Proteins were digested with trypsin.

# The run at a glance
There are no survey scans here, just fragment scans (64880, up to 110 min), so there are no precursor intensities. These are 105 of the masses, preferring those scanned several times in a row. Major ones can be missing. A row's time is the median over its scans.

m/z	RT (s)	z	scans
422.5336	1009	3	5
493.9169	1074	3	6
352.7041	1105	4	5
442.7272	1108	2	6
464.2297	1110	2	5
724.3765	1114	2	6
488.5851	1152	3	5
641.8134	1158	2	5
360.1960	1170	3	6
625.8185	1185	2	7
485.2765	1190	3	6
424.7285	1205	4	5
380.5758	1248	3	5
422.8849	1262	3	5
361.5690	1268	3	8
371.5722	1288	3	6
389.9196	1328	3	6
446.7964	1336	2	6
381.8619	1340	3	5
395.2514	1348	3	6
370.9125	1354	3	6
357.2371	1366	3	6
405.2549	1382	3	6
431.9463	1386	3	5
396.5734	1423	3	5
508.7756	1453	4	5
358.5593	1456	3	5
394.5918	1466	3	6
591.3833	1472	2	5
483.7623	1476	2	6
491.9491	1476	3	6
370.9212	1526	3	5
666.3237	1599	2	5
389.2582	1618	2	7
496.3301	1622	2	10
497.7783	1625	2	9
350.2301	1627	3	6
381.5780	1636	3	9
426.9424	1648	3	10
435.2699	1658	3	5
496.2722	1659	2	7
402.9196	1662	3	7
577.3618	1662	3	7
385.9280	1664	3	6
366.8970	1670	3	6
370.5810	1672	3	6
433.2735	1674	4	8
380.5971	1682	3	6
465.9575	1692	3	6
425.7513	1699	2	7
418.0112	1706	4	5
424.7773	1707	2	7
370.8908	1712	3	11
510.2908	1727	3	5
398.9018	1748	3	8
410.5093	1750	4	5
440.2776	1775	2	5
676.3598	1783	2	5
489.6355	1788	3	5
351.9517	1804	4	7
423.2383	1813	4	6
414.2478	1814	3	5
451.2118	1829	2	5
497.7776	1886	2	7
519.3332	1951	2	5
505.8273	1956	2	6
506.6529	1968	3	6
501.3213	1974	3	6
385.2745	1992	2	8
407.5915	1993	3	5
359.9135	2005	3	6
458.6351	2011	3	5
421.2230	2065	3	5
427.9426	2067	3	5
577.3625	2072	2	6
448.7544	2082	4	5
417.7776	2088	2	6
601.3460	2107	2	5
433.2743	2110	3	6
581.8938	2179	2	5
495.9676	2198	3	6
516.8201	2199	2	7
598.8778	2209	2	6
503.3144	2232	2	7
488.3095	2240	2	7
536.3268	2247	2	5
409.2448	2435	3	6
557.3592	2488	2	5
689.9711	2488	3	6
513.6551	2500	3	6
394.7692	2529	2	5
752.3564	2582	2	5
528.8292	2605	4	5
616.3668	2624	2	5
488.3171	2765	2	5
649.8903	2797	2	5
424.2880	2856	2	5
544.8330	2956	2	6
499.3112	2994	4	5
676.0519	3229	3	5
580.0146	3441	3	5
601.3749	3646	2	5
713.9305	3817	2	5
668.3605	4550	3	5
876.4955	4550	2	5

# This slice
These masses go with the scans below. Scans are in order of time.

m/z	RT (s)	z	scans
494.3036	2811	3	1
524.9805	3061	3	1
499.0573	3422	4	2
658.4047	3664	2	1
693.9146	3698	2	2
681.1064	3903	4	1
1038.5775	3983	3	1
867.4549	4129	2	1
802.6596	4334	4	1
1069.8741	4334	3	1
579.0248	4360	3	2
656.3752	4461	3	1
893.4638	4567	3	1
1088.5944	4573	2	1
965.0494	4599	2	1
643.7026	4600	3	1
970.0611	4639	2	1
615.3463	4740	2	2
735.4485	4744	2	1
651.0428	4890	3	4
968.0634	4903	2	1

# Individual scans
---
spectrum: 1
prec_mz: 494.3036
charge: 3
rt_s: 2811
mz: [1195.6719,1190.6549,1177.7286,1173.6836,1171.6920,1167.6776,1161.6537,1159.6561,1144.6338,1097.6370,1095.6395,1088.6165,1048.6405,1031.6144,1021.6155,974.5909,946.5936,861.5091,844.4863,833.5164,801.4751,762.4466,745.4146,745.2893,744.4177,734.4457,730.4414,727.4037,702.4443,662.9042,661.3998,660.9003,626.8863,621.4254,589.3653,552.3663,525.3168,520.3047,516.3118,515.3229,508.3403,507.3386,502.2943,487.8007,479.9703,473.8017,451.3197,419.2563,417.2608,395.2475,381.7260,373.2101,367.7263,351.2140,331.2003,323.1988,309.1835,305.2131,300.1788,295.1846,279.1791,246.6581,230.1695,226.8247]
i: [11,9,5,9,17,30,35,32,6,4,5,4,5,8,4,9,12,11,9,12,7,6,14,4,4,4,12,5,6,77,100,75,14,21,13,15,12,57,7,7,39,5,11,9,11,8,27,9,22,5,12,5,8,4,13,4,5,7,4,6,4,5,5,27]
Interpreted peaks: cleaved tag 305.2131, b_1 419.2563, y_1 451.3197, b_2-18 502.2943, b_2 520.3047, y_2 552.3663, a_3 589.3653, a_4 702.4443, b_4 730.4414, b_5 801.4751
Interpretation: (+304.21)-NTPLAQTK(+304.21) (prob. 99%)
Probable co-eluting peptide: (+304.21)-RAETVLGK(+304.21)/3 at m/z 494.65, with y_2 508.3403, y_3 621.4254, b_4 762.4466, b_5 861.5091, b_6 974.5909, y_7 1021.6155, b_7 1031.6144

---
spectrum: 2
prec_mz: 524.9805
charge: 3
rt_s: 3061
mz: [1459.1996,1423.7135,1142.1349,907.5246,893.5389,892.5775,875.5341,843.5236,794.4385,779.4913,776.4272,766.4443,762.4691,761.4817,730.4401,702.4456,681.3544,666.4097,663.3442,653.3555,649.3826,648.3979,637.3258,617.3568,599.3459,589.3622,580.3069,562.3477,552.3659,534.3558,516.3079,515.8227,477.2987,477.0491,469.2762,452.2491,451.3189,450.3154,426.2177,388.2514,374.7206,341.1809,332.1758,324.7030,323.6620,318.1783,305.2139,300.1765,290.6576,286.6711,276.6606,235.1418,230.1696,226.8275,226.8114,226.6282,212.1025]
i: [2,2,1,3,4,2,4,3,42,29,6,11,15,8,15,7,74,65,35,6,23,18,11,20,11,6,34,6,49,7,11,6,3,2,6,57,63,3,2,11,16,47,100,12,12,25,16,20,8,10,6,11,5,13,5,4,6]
Interpreted peaks: cleaved tag 305.2139, y_3-18(2+) 324.7030, y_1 451.3189, b_1 452.2491, b_2-64 516.3079, y_2-18 534.3558, y_2 552.3659, b_2 580.3069, b_3-64 617.3568, y_3-18 648.3979, y_3-17 649.3826, a_3 653.3555, b_3-18 663.3442, y_3 666.4097, b_3 681.3544, b_4-64 730.4401, y_4-18 761.4817, y_4-17 762.4691, a_4 766.4443, b_4-18 776.4272, y_4 779.4913, b_4 794.4385, b_5-64 843.5236, y_5 892.5775, b_5 907.5246
Interpretation: (+304.21)-M(+15.99)QTIINTK(+304.21) (prob. 99%)

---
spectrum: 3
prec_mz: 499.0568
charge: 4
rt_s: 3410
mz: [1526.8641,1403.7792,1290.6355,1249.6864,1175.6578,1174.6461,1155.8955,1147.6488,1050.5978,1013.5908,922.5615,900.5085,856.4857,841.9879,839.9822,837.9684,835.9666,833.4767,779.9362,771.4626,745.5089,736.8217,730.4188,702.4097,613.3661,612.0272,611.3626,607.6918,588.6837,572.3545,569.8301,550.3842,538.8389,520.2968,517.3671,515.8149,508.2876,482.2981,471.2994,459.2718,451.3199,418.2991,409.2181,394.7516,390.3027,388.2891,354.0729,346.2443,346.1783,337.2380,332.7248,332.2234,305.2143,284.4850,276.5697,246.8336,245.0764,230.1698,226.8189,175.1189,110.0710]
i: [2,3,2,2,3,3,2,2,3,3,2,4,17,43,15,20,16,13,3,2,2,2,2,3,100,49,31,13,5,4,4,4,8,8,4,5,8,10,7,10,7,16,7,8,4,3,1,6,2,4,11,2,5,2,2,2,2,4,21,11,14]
Interpreted peaks: y_1 175.1189, cleaved tag 305.2143, y_3(2+) 332.7248, b_3(2+) 337.2380, a_1 390.3027, b_4(2+) 394.7516, b_1 418.2991, b_5(2+) 459.2718, y_6(2+) 482.2981, b_6(2+) 515.8149, b_2 517.3671, y_7(2+) 538.8389, b_7(2+) 572.3545, y_10-17(2+) 730.4188, b_4-17 771.4626, y_5-17 833.4767, b_5-17 900.5085, b_6-17 1013.5908
Interpretation: (+304.21)-IVRDELLGEGK(+304.21)R (prob. 99%)

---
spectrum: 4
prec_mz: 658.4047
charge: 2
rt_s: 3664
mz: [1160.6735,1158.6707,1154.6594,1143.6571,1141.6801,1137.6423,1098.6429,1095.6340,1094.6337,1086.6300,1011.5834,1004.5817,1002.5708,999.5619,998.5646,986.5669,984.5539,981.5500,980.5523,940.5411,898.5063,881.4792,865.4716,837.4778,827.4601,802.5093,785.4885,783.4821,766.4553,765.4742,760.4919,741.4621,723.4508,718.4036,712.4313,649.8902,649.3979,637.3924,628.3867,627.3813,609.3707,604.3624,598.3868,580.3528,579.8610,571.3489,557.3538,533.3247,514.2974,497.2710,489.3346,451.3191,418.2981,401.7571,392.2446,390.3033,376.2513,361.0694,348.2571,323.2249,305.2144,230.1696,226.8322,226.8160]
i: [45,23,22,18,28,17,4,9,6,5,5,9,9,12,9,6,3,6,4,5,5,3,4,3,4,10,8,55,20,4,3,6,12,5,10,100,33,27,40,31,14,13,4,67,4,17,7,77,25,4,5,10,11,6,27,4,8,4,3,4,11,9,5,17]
Interpreted peaks: cleaved tag 305.2144, a_1 390.3033, y_6(2+) 392.2446, b_4(2+) 401.7571, b_1 418.2981, y_4-17 497.2710, y_4 514.2974, b_2 533.3247, b_7(2+) 571.3489, precursor-18(2+) 649.3979, precursor-17(2+) 649.8902, y_6-18 765.4742, y_6-17 766.4553, y_6 783.4821, b_4-17 785.4885, b_4 802.5093, y_7-17 881.4792, y_7 898.5063, b_7 1141.6801
Interpretation: (+304.21)-IDLRPLER (prob. 80%)

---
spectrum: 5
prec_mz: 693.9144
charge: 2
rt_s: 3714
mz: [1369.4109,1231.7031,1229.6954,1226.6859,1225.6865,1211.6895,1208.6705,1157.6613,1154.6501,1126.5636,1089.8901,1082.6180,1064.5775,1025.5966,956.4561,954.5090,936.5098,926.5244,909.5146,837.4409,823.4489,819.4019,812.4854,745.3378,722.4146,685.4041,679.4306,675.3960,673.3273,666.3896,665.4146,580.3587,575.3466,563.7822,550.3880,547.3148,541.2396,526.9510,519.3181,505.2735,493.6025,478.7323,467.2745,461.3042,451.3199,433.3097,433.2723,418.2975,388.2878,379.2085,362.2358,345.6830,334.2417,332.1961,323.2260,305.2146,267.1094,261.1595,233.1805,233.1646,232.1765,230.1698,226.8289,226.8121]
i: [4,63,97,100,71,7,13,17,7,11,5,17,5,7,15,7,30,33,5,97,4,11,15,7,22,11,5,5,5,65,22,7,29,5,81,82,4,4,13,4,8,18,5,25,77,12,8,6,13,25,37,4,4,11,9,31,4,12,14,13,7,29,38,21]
Interpreted peaks: cleaved tag 305.2146, a_1 334.2417, b_1 362.2358, a_2 433.3097, y_1 451.3199, b_2 461.3042, y_2 550.3880, b_3 575.3466, y_3 665.4146, precursor-17(2+) 685.4041, b_4 722.4146, y_4 812.4854, b_5 837.4409, y_5 926.5244, b_6 936.5098, y_6 1025.5966
Interpretation: (+304.21)-GVNFDVK(+304.21) (prob. 99%)

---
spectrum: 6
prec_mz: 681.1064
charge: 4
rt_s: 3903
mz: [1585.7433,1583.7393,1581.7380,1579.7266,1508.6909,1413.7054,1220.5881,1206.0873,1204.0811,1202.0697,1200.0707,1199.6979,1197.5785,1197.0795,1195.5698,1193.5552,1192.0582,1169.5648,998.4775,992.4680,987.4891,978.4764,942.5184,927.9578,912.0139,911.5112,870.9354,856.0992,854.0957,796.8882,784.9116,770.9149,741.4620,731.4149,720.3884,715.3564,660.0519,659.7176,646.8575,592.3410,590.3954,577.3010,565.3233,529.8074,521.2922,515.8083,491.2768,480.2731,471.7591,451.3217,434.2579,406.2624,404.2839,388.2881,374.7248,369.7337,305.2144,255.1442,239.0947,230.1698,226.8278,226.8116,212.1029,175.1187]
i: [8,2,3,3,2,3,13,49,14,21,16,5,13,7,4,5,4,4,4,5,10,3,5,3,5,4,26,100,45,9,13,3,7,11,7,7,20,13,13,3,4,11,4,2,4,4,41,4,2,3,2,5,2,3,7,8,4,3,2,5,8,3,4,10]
Interpreted peaks: y_1 175.1187, cleaved tag 305.2144, y_3(2+) 369.7337, b_3(2+) 374.7248, b_1 406.2624, y_4(2+) 434.2579, b_5-17(2+) 471.7591, b_5(2+) 480.2731, y_5(2+) 491.2768, b_6-17(2+) 521.2922, b_6(2+) 529.8074, b_7(2+) 565.3233, y_7(2+) 577.3010, y_2-17 590.3954, b_2 592.3410, b_8(2+) 646.8575, y_9(2+) 715.3564, b_9(2+) 720.3884, b_3-17 731.4149, b_10(2+) 784.9116, y_10(2+) 796.8882, b_12(2+) 870.9354, b_13(2+) 927.9578, b_5-17 942.5184, y_14-18(2+) 978.4764, y_14(2+) 987.4891
Interpretation: (+304.21)-TWRPNVAYFEGDNEMK(+304.21)R (prob. 99%)

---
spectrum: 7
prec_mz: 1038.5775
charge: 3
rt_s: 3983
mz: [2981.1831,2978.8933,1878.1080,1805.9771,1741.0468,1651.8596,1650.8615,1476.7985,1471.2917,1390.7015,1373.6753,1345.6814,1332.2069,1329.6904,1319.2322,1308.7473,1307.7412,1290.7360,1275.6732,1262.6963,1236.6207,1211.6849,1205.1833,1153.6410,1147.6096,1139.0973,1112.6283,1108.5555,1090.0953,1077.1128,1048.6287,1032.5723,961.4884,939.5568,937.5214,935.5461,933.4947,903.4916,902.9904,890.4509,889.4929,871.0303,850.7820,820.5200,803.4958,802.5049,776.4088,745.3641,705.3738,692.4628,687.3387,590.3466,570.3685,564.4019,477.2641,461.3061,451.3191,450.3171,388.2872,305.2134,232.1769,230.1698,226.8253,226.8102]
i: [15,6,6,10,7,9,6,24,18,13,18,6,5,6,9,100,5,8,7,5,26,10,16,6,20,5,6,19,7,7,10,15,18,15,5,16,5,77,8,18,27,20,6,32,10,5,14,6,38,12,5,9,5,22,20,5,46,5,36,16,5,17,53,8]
Interpreted peaks: cleaved tag 305.2134, y_1 451.3191, b_2 477.2641, y_2 564.4019, internal HK(+304.21) 570.3685, b_3 590.3466, b_10(2+) 687.3387, y_3 692.4628, b_4 705.3738, b_5 776.4088, y_4-18 802.5049, y_4-17 803.4958, y_4 820.5200, y_9(2+) 871.0303, b_6 890.4509, b_11(2+) 903.4916, a_7 933.4947, y_5 935.5461, y_10(2+) 939.5568, b_7 961.4884, precursor-18(3+) 1032.5723, y_6 1048.6287, y_12(2+) 1077.1128, b_14(2+) 1090.0953, b_8 1108.5555, y_13(2+) 1112.6283, b_15-17(2+) 1139.0973, b_15(2+) 1147.6096, y_15(2+) 1205.1833, y_7 1211.6849, b_9 1236.6207, y_16(2+) 1262.6963, b_17(2+) 1275.6732, y_8-18 1290.7360, y_8 1308.7473, y_17(2+) 1319.2322, b_18(2+) 1332.2069, a_10 1345.6814, b_10 1373.6753, y_9 1741.0468, b_11 1805.9771, y_10 1878.1080
Interpretation: (+304.21)-GDIDANAFQHK(+304.21)PYLDQQLK(+304.21) (prob. 65%) / (+304.21)-GDIDANAFQHK(+304.21)PYLDQQIK(+304.21) (prob. 35%)
Leucine and isoleucine cannot be told apart here.

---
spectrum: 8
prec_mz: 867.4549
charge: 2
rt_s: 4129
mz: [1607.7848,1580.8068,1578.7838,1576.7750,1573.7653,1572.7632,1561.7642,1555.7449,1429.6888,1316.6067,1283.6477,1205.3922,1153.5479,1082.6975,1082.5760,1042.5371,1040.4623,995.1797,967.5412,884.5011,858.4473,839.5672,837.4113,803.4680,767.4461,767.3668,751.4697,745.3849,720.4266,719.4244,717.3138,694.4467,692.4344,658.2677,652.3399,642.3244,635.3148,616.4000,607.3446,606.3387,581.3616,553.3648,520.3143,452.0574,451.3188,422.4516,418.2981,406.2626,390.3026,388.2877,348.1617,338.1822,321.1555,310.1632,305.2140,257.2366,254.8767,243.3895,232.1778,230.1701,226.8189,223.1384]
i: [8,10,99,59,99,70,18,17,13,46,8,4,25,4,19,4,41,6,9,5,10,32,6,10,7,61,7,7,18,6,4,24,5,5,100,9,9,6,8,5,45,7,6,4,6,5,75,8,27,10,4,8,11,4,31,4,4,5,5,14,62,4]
Interpreted peaks: cleaved tag 305.2140, y_2-17 321.1555, y_2 338.1822, a_1 390.3026, b_1 418.2981, a_2 553.3648, b_2 581.3616, y_5-17 635.3148, y_5 652.3399, b_3 694.4467, b_4 751.4697, y_6 767.3668, precursor-18(2+) 858.4473, b_6 967.5412, y_9 1040.4623, b_7 1082.5760, y_10 1153.5479, b_9 1283.6477, y_11 1316.6067
Interpretation: (+304.21)-LYIGTDDNSLYR (prob. 99%)

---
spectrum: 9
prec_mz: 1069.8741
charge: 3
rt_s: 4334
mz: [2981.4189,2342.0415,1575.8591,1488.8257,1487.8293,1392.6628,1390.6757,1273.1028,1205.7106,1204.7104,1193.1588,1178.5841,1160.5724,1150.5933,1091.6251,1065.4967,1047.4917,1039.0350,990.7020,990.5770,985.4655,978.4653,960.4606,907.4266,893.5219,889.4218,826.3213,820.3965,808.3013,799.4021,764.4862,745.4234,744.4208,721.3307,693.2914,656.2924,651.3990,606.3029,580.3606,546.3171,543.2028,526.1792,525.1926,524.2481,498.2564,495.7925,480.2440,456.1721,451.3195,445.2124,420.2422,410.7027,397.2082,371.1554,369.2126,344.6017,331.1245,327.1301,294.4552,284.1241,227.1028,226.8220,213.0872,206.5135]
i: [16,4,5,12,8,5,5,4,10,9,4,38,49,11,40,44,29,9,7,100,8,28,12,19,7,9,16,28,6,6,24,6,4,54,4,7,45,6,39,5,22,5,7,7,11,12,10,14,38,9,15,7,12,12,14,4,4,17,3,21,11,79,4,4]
Interpreted peaks: internal PD 213.0872, internal PE 227.1028, internal PAD 284.1241, internal PDN 327.1301, internal NES 331.1245, internal ASLP 369.2126, internal SPAD 371.1554, internal PADI 397.2082, b_1 420.2422, y_1 451.3195, internal PDNE 456.1721, y_6(2+) 495.7925, internal PADIT 498.2564, internal PDNES 543.2028, y_7(2+) 546.3171, y_2 580.3606, b_3 606.3029, y_3 651.3990, b_4 721.3307, y_11(2+) 744.4208, y_4 764.4862, b_5 820.3965, b_6-18 889.4218, y_5 893.5219, b_6 907.4266, b_7-18 960.4606, b_7 978.4653, y_6 990.5770, b_8-18 1047.4917, b_8 1065.4967, y_7 1091.6251, a_9 1150.5933, b_9-18 1160.5724, b_9 1178.5841, y_8 1204.7104, y_8 13C 1205.7106, b_11 1390.6757, y_11 1487.8293, y_11 13C 1488.8257
Interpretation: (+304.21)-DGEDVSASLPDNESPADITPEIAEK(+304.21) (prob. 99%)

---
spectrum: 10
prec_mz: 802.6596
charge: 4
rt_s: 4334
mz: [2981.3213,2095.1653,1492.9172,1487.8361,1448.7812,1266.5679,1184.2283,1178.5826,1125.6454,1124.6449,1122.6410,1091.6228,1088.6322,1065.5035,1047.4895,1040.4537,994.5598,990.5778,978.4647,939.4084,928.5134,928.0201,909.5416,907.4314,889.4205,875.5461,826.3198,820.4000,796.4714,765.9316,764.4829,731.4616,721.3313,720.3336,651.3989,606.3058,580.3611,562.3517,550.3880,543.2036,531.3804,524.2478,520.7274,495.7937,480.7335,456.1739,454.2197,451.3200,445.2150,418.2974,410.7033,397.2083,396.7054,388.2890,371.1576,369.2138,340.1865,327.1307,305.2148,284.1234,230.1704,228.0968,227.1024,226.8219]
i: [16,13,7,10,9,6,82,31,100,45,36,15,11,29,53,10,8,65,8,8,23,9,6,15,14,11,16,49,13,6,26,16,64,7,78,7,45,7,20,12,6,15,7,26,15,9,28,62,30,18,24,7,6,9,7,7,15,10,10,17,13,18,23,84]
Same neutral mass as scan 9, in a different charge state and at about the same time. Recurring here: scan 9's y_1, y_2, y_3, y_4, y_6, y_6(2+), y_7 and y_11.
Interpreted peaks: internal PE 227.1024, internal PAD 284.1234, cleaved tag 305.2148, internal PDN 327.1307, internal PEI 340.1865, internal ASLP 369.2138, internal SPAD 371.1576, internal PADI 397.2083, y_1 451.3200, internal PDNE 456.1739, y_6(2+) 495.7937, internal PDNES 543.2036, y_2-18 562.3517, y_2 580.3611, b_3 606.3058, y_3 651.3989, b_4 721.3313, y_4 764.4829, b_5 820.4000, b_6-18 889.4205, b_6 907.4314, b_7 978.4647, y_6 990.5778, b_8-18 1047.4895, b_8 1065.5035, y_7 1091.6228, b_9 1178.5826, y_11 1487.8361
Interpretation: (+304.21)-DGEDVSASLPDNESPADITPEIAEK(+304.21) (prob. 99%)

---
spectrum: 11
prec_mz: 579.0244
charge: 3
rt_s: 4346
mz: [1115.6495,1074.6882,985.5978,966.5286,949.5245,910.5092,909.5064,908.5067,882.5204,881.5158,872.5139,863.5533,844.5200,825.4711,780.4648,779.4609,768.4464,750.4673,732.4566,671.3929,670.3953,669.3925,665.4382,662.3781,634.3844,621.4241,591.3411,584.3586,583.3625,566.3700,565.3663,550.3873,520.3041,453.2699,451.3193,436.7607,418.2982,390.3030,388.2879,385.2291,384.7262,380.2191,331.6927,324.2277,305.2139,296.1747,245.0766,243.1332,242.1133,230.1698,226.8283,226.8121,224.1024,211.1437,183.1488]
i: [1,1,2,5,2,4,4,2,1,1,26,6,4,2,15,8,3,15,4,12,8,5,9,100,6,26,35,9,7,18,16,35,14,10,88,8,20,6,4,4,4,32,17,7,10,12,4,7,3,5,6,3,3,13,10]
Interpreted peaks: internal PL-28 183.1488, internal PL 211.1437, internal LE 243.1332, cleaved tag 305.2139, internal PLL 324.2277, y_1 451.3193, internal PLLE 453.2699, b_2 520.3041, y_2 550.3873, b_3 591.3411, y_3 621.4241, a_4 634.3844, b_4 662.3781, y_4-18 732.4566, y_4 750.4673, a_6 844.5200, y_5 863.5533, b_6 872.5139, b_7 985.5978
Interpretation: (+304.21)-SQAAPLLEAVK(+304.21) (prob. 99%)

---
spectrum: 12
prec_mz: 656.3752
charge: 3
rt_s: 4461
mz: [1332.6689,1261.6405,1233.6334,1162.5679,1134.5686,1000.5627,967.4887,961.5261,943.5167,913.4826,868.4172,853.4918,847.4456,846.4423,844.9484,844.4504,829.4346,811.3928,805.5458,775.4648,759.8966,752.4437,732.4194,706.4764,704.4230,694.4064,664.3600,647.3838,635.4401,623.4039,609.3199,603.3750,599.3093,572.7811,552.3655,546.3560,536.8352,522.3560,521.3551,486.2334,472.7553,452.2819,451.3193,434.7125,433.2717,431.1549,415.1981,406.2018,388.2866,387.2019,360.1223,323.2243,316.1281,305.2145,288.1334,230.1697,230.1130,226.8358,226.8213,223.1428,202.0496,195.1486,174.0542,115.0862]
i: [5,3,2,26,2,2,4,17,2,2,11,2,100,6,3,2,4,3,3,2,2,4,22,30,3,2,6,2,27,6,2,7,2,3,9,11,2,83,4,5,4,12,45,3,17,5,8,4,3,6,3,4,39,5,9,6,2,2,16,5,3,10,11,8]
Interpreted peaks: internal PW(+31.99)-28 288.1334, cleaved tag 305.2145, internal PW(+31.99) 316.1281, internal PW(+31.99)V 415.1981, internal DPW(+31.99) 431.1549, b_1 433.2717, y_1 451.3193, internal PW(+31.99)VA 486.2334, y_2 522.3560, b_2 546.3560, b_3 603.3750, y_3 635.4401, a_4 704.4230, y_4 706.4764, b_4 732.4194, y_5 805.5458, b_5-18 829.4346, b_5 847.4456, a_7 1134.5686, b_7 1162.5679, a_8 1233.6334, b_8 1261.6405, b_9 1332.6689
Interpretation: (+304.21)-QLGEDPW(+31.99)VAIAK(+304.21) (prob. 90%)

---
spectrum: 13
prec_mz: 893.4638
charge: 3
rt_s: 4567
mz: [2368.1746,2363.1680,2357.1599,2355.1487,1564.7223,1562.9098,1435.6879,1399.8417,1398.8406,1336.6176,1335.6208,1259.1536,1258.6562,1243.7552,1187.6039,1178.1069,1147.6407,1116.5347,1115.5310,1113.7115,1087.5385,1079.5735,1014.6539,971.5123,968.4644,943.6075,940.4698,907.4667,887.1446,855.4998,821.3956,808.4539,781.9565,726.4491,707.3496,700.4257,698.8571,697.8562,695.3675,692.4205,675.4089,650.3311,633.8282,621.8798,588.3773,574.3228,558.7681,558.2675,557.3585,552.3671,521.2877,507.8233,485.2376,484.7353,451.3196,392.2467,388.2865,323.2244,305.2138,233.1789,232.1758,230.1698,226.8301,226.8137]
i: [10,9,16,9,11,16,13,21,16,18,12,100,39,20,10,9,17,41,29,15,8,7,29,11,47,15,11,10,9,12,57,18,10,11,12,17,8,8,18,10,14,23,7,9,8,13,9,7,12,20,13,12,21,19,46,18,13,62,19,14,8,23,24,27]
Interpreted peaks: cleaved tag 305.2138, y_1 451.3196, y_7(2+) 574.3228, y_2 588.3773, y_3 675.4089, b_3 695.3675, b_4 808.4539, b_5 971.5123, y_7 1147.6407
Interpretation: (+304.21)-FQDLYSENTQPDIFSHK(+304.21) as its M+1 isotope (prob. 99%)

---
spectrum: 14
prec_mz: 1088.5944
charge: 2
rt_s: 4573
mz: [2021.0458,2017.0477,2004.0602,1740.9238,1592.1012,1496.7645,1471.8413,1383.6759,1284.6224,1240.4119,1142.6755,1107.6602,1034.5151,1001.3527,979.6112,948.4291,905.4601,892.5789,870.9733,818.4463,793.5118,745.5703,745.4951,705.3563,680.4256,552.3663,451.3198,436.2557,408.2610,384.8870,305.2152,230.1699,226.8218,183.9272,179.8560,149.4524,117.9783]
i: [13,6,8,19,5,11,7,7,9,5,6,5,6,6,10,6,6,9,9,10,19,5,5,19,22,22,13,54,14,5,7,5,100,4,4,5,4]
Interpreted peaks: cleaved tag 305.2152, a_1 408.2610, b_1 436.2557, y_1 451.3198, y_2 552.3663, y_3 680.4256, b_4 705.3563, y_4 793.5118, b_5 818.4463, y_13(2+) 870.9733, y_5 892.5789, y_6 979.6112, b_7 1034.5151, y_7 1142.6755, b_9 1284.6224, b_10 1383.6759, y_10 1471.8413, b_11 1496.7645, y_13 1740.9238
Interpretation: (+304.21)-MPGDLSEYSVIQTK(+304.21) (prob. 99%)

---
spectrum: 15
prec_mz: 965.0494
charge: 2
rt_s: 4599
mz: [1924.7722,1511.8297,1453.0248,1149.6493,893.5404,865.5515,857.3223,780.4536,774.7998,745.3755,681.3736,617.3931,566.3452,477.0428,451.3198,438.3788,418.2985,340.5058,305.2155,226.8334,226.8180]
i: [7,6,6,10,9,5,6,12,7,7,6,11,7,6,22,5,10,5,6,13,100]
Interpreted peaks: cleaved tag 305.2155, b_1 418.2985, y_1 451.3198, y_2 566.3452, b_3 617.3931, y_3 681.3736, b_4 780.4536, a_5 865.5515, b_5 893.5404, b_7 1149.6493
Interpretation: (+304.21)-LAQYIQQVDDK(+304.21) (prob. 99%)

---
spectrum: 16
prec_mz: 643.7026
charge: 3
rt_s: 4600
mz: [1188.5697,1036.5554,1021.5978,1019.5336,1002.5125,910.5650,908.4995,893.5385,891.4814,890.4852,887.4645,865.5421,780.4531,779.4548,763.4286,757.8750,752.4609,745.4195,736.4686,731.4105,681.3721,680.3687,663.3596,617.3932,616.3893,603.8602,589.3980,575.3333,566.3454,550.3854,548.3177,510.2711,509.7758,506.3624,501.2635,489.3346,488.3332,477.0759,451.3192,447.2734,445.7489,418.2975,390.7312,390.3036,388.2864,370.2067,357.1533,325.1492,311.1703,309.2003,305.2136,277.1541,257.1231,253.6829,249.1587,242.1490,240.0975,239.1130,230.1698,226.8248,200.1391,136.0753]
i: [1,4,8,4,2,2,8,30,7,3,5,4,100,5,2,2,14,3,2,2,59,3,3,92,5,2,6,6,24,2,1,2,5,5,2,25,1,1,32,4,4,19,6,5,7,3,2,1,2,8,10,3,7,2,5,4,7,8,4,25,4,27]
The same neutral mass as scan 15, in a different charge state and at about the same time. Recurring here: scan 15's b_1, b_3, b_4, b_5, y_1, y_2 and y_3.
Interpreted peaks: imm. Y 136.0753, internal IQ 242.1490, internal YI-28 249.1587, internal QQ 257.1231, internal YI 277.1541, cleaved tag 305.2136, internal IQQ 370.2067, a_1 390.3036, b_1 418.2975, y_5-18(2+) 445.7489, y_1 451.3192, b_2 489.3346, y_6-18(2+) 509.7758, y_6-17(2+) 510.2711, y_2 566.3454, a_3 589.3980, b_3 617.3932, y_3-18 663.3596, y_3 681.3721, a_4 752.4609, b_4-17 763.4286, b_4 780.4531, a_5 865.5421, y_5-18 890.4852, b_5 893.5385, y_5 908.4995, y_6-17 1019.5336, b_6 1021.5978, y_6 1036.5554
Interpretation: (+304.21)-LAQYIQQVDDK(+304.21) (prob. 99%)

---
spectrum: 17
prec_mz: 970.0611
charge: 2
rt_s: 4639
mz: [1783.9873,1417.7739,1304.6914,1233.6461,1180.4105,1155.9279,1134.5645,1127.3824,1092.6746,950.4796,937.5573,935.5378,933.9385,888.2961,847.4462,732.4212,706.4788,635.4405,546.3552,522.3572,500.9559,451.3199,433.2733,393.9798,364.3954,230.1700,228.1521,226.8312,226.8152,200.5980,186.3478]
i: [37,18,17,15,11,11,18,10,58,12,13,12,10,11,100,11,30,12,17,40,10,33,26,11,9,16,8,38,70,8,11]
Against scan 12, the neutral mass is about 28.00 Da lighter. Recurring here: scan 12's b_1, b_2, b_4, b_5, y_1, y_2, y_3 and y_4. Moved by the same mass: that scan's b_8 to 1233.6461, b_9 to 1304.6914.
Interpreted peaks: b_1 433.2733, y_1 451.3199, y_2 522.3572, b_2 546.3552, y_3 635.4405, y_4 706.4788, b_4 732.4212, b_5 847.4462, y_7 1092.6746, b_8 1233.6461, b_9 1304.6914, b_10 1417.7739
Interpretation: (+304.21)-QLGEDPW(+3.99)VAIAK(+304.21) (prob. 85%)

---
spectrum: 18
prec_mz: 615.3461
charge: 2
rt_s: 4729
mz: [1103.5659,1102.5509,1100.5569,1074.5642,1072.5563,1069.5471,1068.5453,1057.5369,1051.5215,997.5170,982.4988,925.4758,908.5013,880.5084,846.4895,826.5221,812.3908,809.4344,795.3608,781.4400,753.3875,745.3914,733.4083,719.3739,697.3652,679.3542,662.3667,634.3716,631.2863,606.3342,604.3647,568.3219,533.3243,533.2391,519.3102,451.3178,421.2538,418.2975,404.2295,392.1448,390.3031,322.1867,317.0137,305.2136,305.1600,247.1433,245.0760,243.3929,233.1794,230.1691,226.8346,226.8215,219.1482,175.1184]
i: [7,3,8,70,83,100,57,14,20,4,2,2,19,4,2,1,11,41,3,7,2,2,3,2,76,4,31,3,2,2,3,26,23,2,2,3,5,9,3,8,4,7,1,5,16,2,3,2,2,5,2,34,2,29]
Interpreted peaks: y_1 175.1184, internal FV-28 219.1482, internal DE 245.0760, internal FV 247.1433, y_2-17 305.1600, cleaved tag 305.2136, y_2 322.1867, a_1 390.3031, internal DEF 392.1448, y_3-17 404.2295, b_1 418.2975, y_3 421.2538, b_2 533.3243, y_4 568.3219, precursor-18(2+) 606.3342, a_3 634.3716, b_3 662.3667, y_5-18 679.3542, y_5 697.3652, a_4 781.4400, y_6-17 795.3608, b_4 809.4344, y_6 812.3908, a_5 880.5084, b_5 908.5013
Interpretation: (+304.21)-IDEFVFR (prob. 70%) / (+304.21)-LDEFVFR (prob. 30%)
Leucine and isoleucine cannot be told apart here.

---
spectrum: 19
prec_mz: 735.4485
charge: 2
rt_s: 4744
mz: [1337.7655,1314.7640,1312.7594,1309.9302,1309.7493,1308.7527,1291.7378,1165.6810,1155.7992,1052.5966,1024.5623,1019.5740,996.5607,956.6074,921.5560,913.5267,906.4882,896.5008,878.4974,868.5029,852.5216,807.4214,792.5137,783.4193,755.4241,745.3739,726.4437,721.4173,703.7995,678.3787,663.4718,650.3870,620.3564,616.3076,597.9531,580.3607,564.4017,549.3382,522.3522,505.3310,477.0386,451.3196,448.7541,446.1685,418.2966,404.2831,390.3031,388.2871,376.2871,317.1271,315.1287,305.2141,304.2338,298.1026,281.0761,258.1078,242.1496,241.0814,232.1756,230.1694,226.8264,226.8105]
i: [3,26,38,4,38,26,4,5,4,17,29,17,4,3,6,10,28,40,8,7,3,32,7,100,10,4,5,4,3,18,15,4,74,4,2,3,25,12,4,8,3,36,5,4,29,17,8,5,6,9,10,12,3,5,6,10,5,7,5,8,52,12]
Interpreted peaks: cleaved tag 305.2141, a_1 390.3031, b_1 418.2966, y_1 451.3196, b_2 549.3382, y_2 564.4017, a_3 650.3870, y_3 663.4718, b_3 678.3787, precursor-18(2+) 726.4437, y_4 792.5137, b_4 807.4214, a_5 878.4974, b_5 906.4882, y_5 921.5560, b_6 1019.5740, y_6 1052.5966
Interpretation: (+304.21)-LMEEVLK(+304.21) (prob. 99%)

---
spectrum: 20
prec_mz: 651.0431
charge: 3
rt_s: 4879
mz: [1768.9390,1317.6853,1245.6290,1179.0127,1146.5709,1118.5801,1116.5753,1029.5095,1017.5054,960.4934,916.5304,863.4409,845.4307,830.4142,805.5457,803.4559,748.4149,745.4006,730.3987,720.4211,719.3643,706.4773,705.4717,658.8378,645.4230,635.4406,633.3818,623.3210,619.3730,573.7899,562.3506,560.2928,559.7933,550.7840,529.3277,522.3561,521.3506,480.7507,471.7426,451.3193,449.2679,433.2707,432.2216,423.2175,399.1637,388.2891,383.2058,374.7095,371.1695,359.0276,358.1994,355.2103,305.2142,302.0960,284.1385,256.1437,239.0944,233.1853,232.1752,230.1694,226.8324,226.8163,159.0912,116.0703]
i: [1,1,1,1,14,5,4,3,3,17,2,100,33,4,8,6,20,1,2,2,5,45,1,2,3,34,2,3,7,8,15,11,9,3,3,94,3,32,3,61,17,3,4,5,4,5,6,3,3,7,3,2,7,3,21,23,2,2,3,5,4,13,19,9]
Interpreted peaks: -
Interpretation: no peptide assigned

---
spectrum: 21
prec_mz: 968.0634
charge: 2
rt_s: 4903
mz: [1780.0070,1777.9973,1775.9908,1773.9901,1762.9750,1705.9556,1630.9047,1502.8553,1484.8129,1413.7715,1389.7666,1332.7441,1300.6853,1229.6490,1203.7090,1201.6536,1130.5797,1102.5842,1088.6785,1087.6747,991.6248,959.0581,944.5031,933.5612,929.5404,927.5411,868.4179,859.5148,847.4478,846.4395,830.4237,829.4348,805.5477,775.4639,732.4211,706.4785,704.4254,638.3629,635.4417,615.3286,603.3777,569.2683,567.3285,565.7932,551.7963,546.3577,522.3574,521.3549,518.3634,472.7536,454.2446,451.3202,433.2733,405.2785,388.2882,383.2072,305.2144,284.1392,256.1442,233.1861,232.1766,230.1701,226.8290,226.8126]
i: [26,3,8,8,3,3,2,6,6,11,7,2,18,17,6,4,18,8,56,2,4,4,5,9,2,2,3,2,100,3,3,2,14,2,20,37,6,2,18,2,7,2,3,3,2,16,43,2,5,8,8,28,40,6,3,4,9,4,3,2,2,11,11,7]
Relative to scan 17, the neutral mass is about 4.00 Da lighter. Recurring here: scan 17's b_1, b_2, b_4, b_5, y_1, y_2, y_3 and y_4. Shifted by that mass: scan 17's b_8 to 1229.6490, b_9 to 1300.6853, b_10 to 1413.7715, y_7 to 1088.6785.
Interpreted peaks: internal PW-28 256.1442, internal PW 284.1392, cleaved tag 305.2144, internal PWV 383.2072, a_1 405.2785, b_1 433.2733, y_1 451.3202, internal PWVA 454.2446, a_2 518.3634, y_2 522.3574, b_2 546.3577, internal PWVAI 567.3285, b_3 603.3777, y_3 635.4417, internal PWVAIA 638.3629, a_4 704.4254, y_4 706.4785, b_4 732.4211, y_5 805.5477, b_5-18 829.4348, b_5-17 830.4237, b_5 847.4478, b_6 944.5031, precursor-18(2+) 959.0581, y_6 991.6248, y_7 1088.6785, a_7 1102.5842, b_7 1130.5797, a_8 1201.6536, y_8 1203.7090, b_8 1229.6490, b_9 1300.6853, y_9 1332.7441, y_10 1389.7666, b_10 1413.7715, b_11 1484.8129, y_11 1502.8553
Interpretation: (+304.21)-QLGEDPWVAIAK(+304.21) (prob. 99%)

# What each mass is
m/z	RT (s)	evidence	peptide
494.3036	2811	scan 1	(+304.21)-NTPLAQTK(+304.21)
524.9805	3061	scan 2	(+304.21)-M(+15.99)QTIINTK(+304.21)
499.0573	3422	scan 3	(+304.21)-IVRDELLGEGK(+304.21)R
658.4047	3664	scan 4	(+304.21)-IDLRPLER (uncertain)
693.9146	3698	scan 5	(+304.21)-GVNFDVK(+304.21)
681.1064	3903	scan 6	(+304.21)-TWRPNVAYFEGDNEMK(+304.21)R
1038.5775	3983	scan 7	(+304.21)-GDIDANAFQHK(+304.21)PYLDQQLK(+304.21) (I or L uncertain)
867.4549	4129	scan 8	(+304.21)-LYIGTDDNSLYR
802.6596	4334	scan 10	(+304.21)-DGEDVSASLPDNESPADITPEIAEK(+304.21)
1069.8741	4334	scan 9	(+304.21)-DGEDVSASLPDNESPADITPEIAEK(+304.21)
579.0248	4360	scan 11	(+304.21)-SQAAPLLEAVK(+304.21)
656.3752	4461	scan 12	(+304.21)-QLGEDPW(+31.99)VAIAK(+304.21)
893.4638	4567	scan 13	(+304.21)-FQDLYSENTQPDIFSHK(+304.21) as its M+1 isotope
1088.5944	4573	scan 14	(+304.21)-MPGDLSEYSVIQTK(+304.21)
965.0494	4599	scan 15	(+304.21)-LAQYIQQVDDK(+304.21)
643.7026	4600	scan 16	(+304.21)-LAQYIQQVDDK(+304.21)
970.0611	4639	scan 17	(+304.21)-QLGEDPW(+3.99)VAIAK(+304.21)
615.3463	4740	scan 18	(+304.21)-IDEFVFR (I or L uncertain)
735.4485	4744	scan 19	(+304.21)-LMEEVLK(+304.21)
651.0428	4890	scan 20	unknown
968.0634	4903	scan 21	(+304.21)-QLGEDPWVAIAK(+304.21)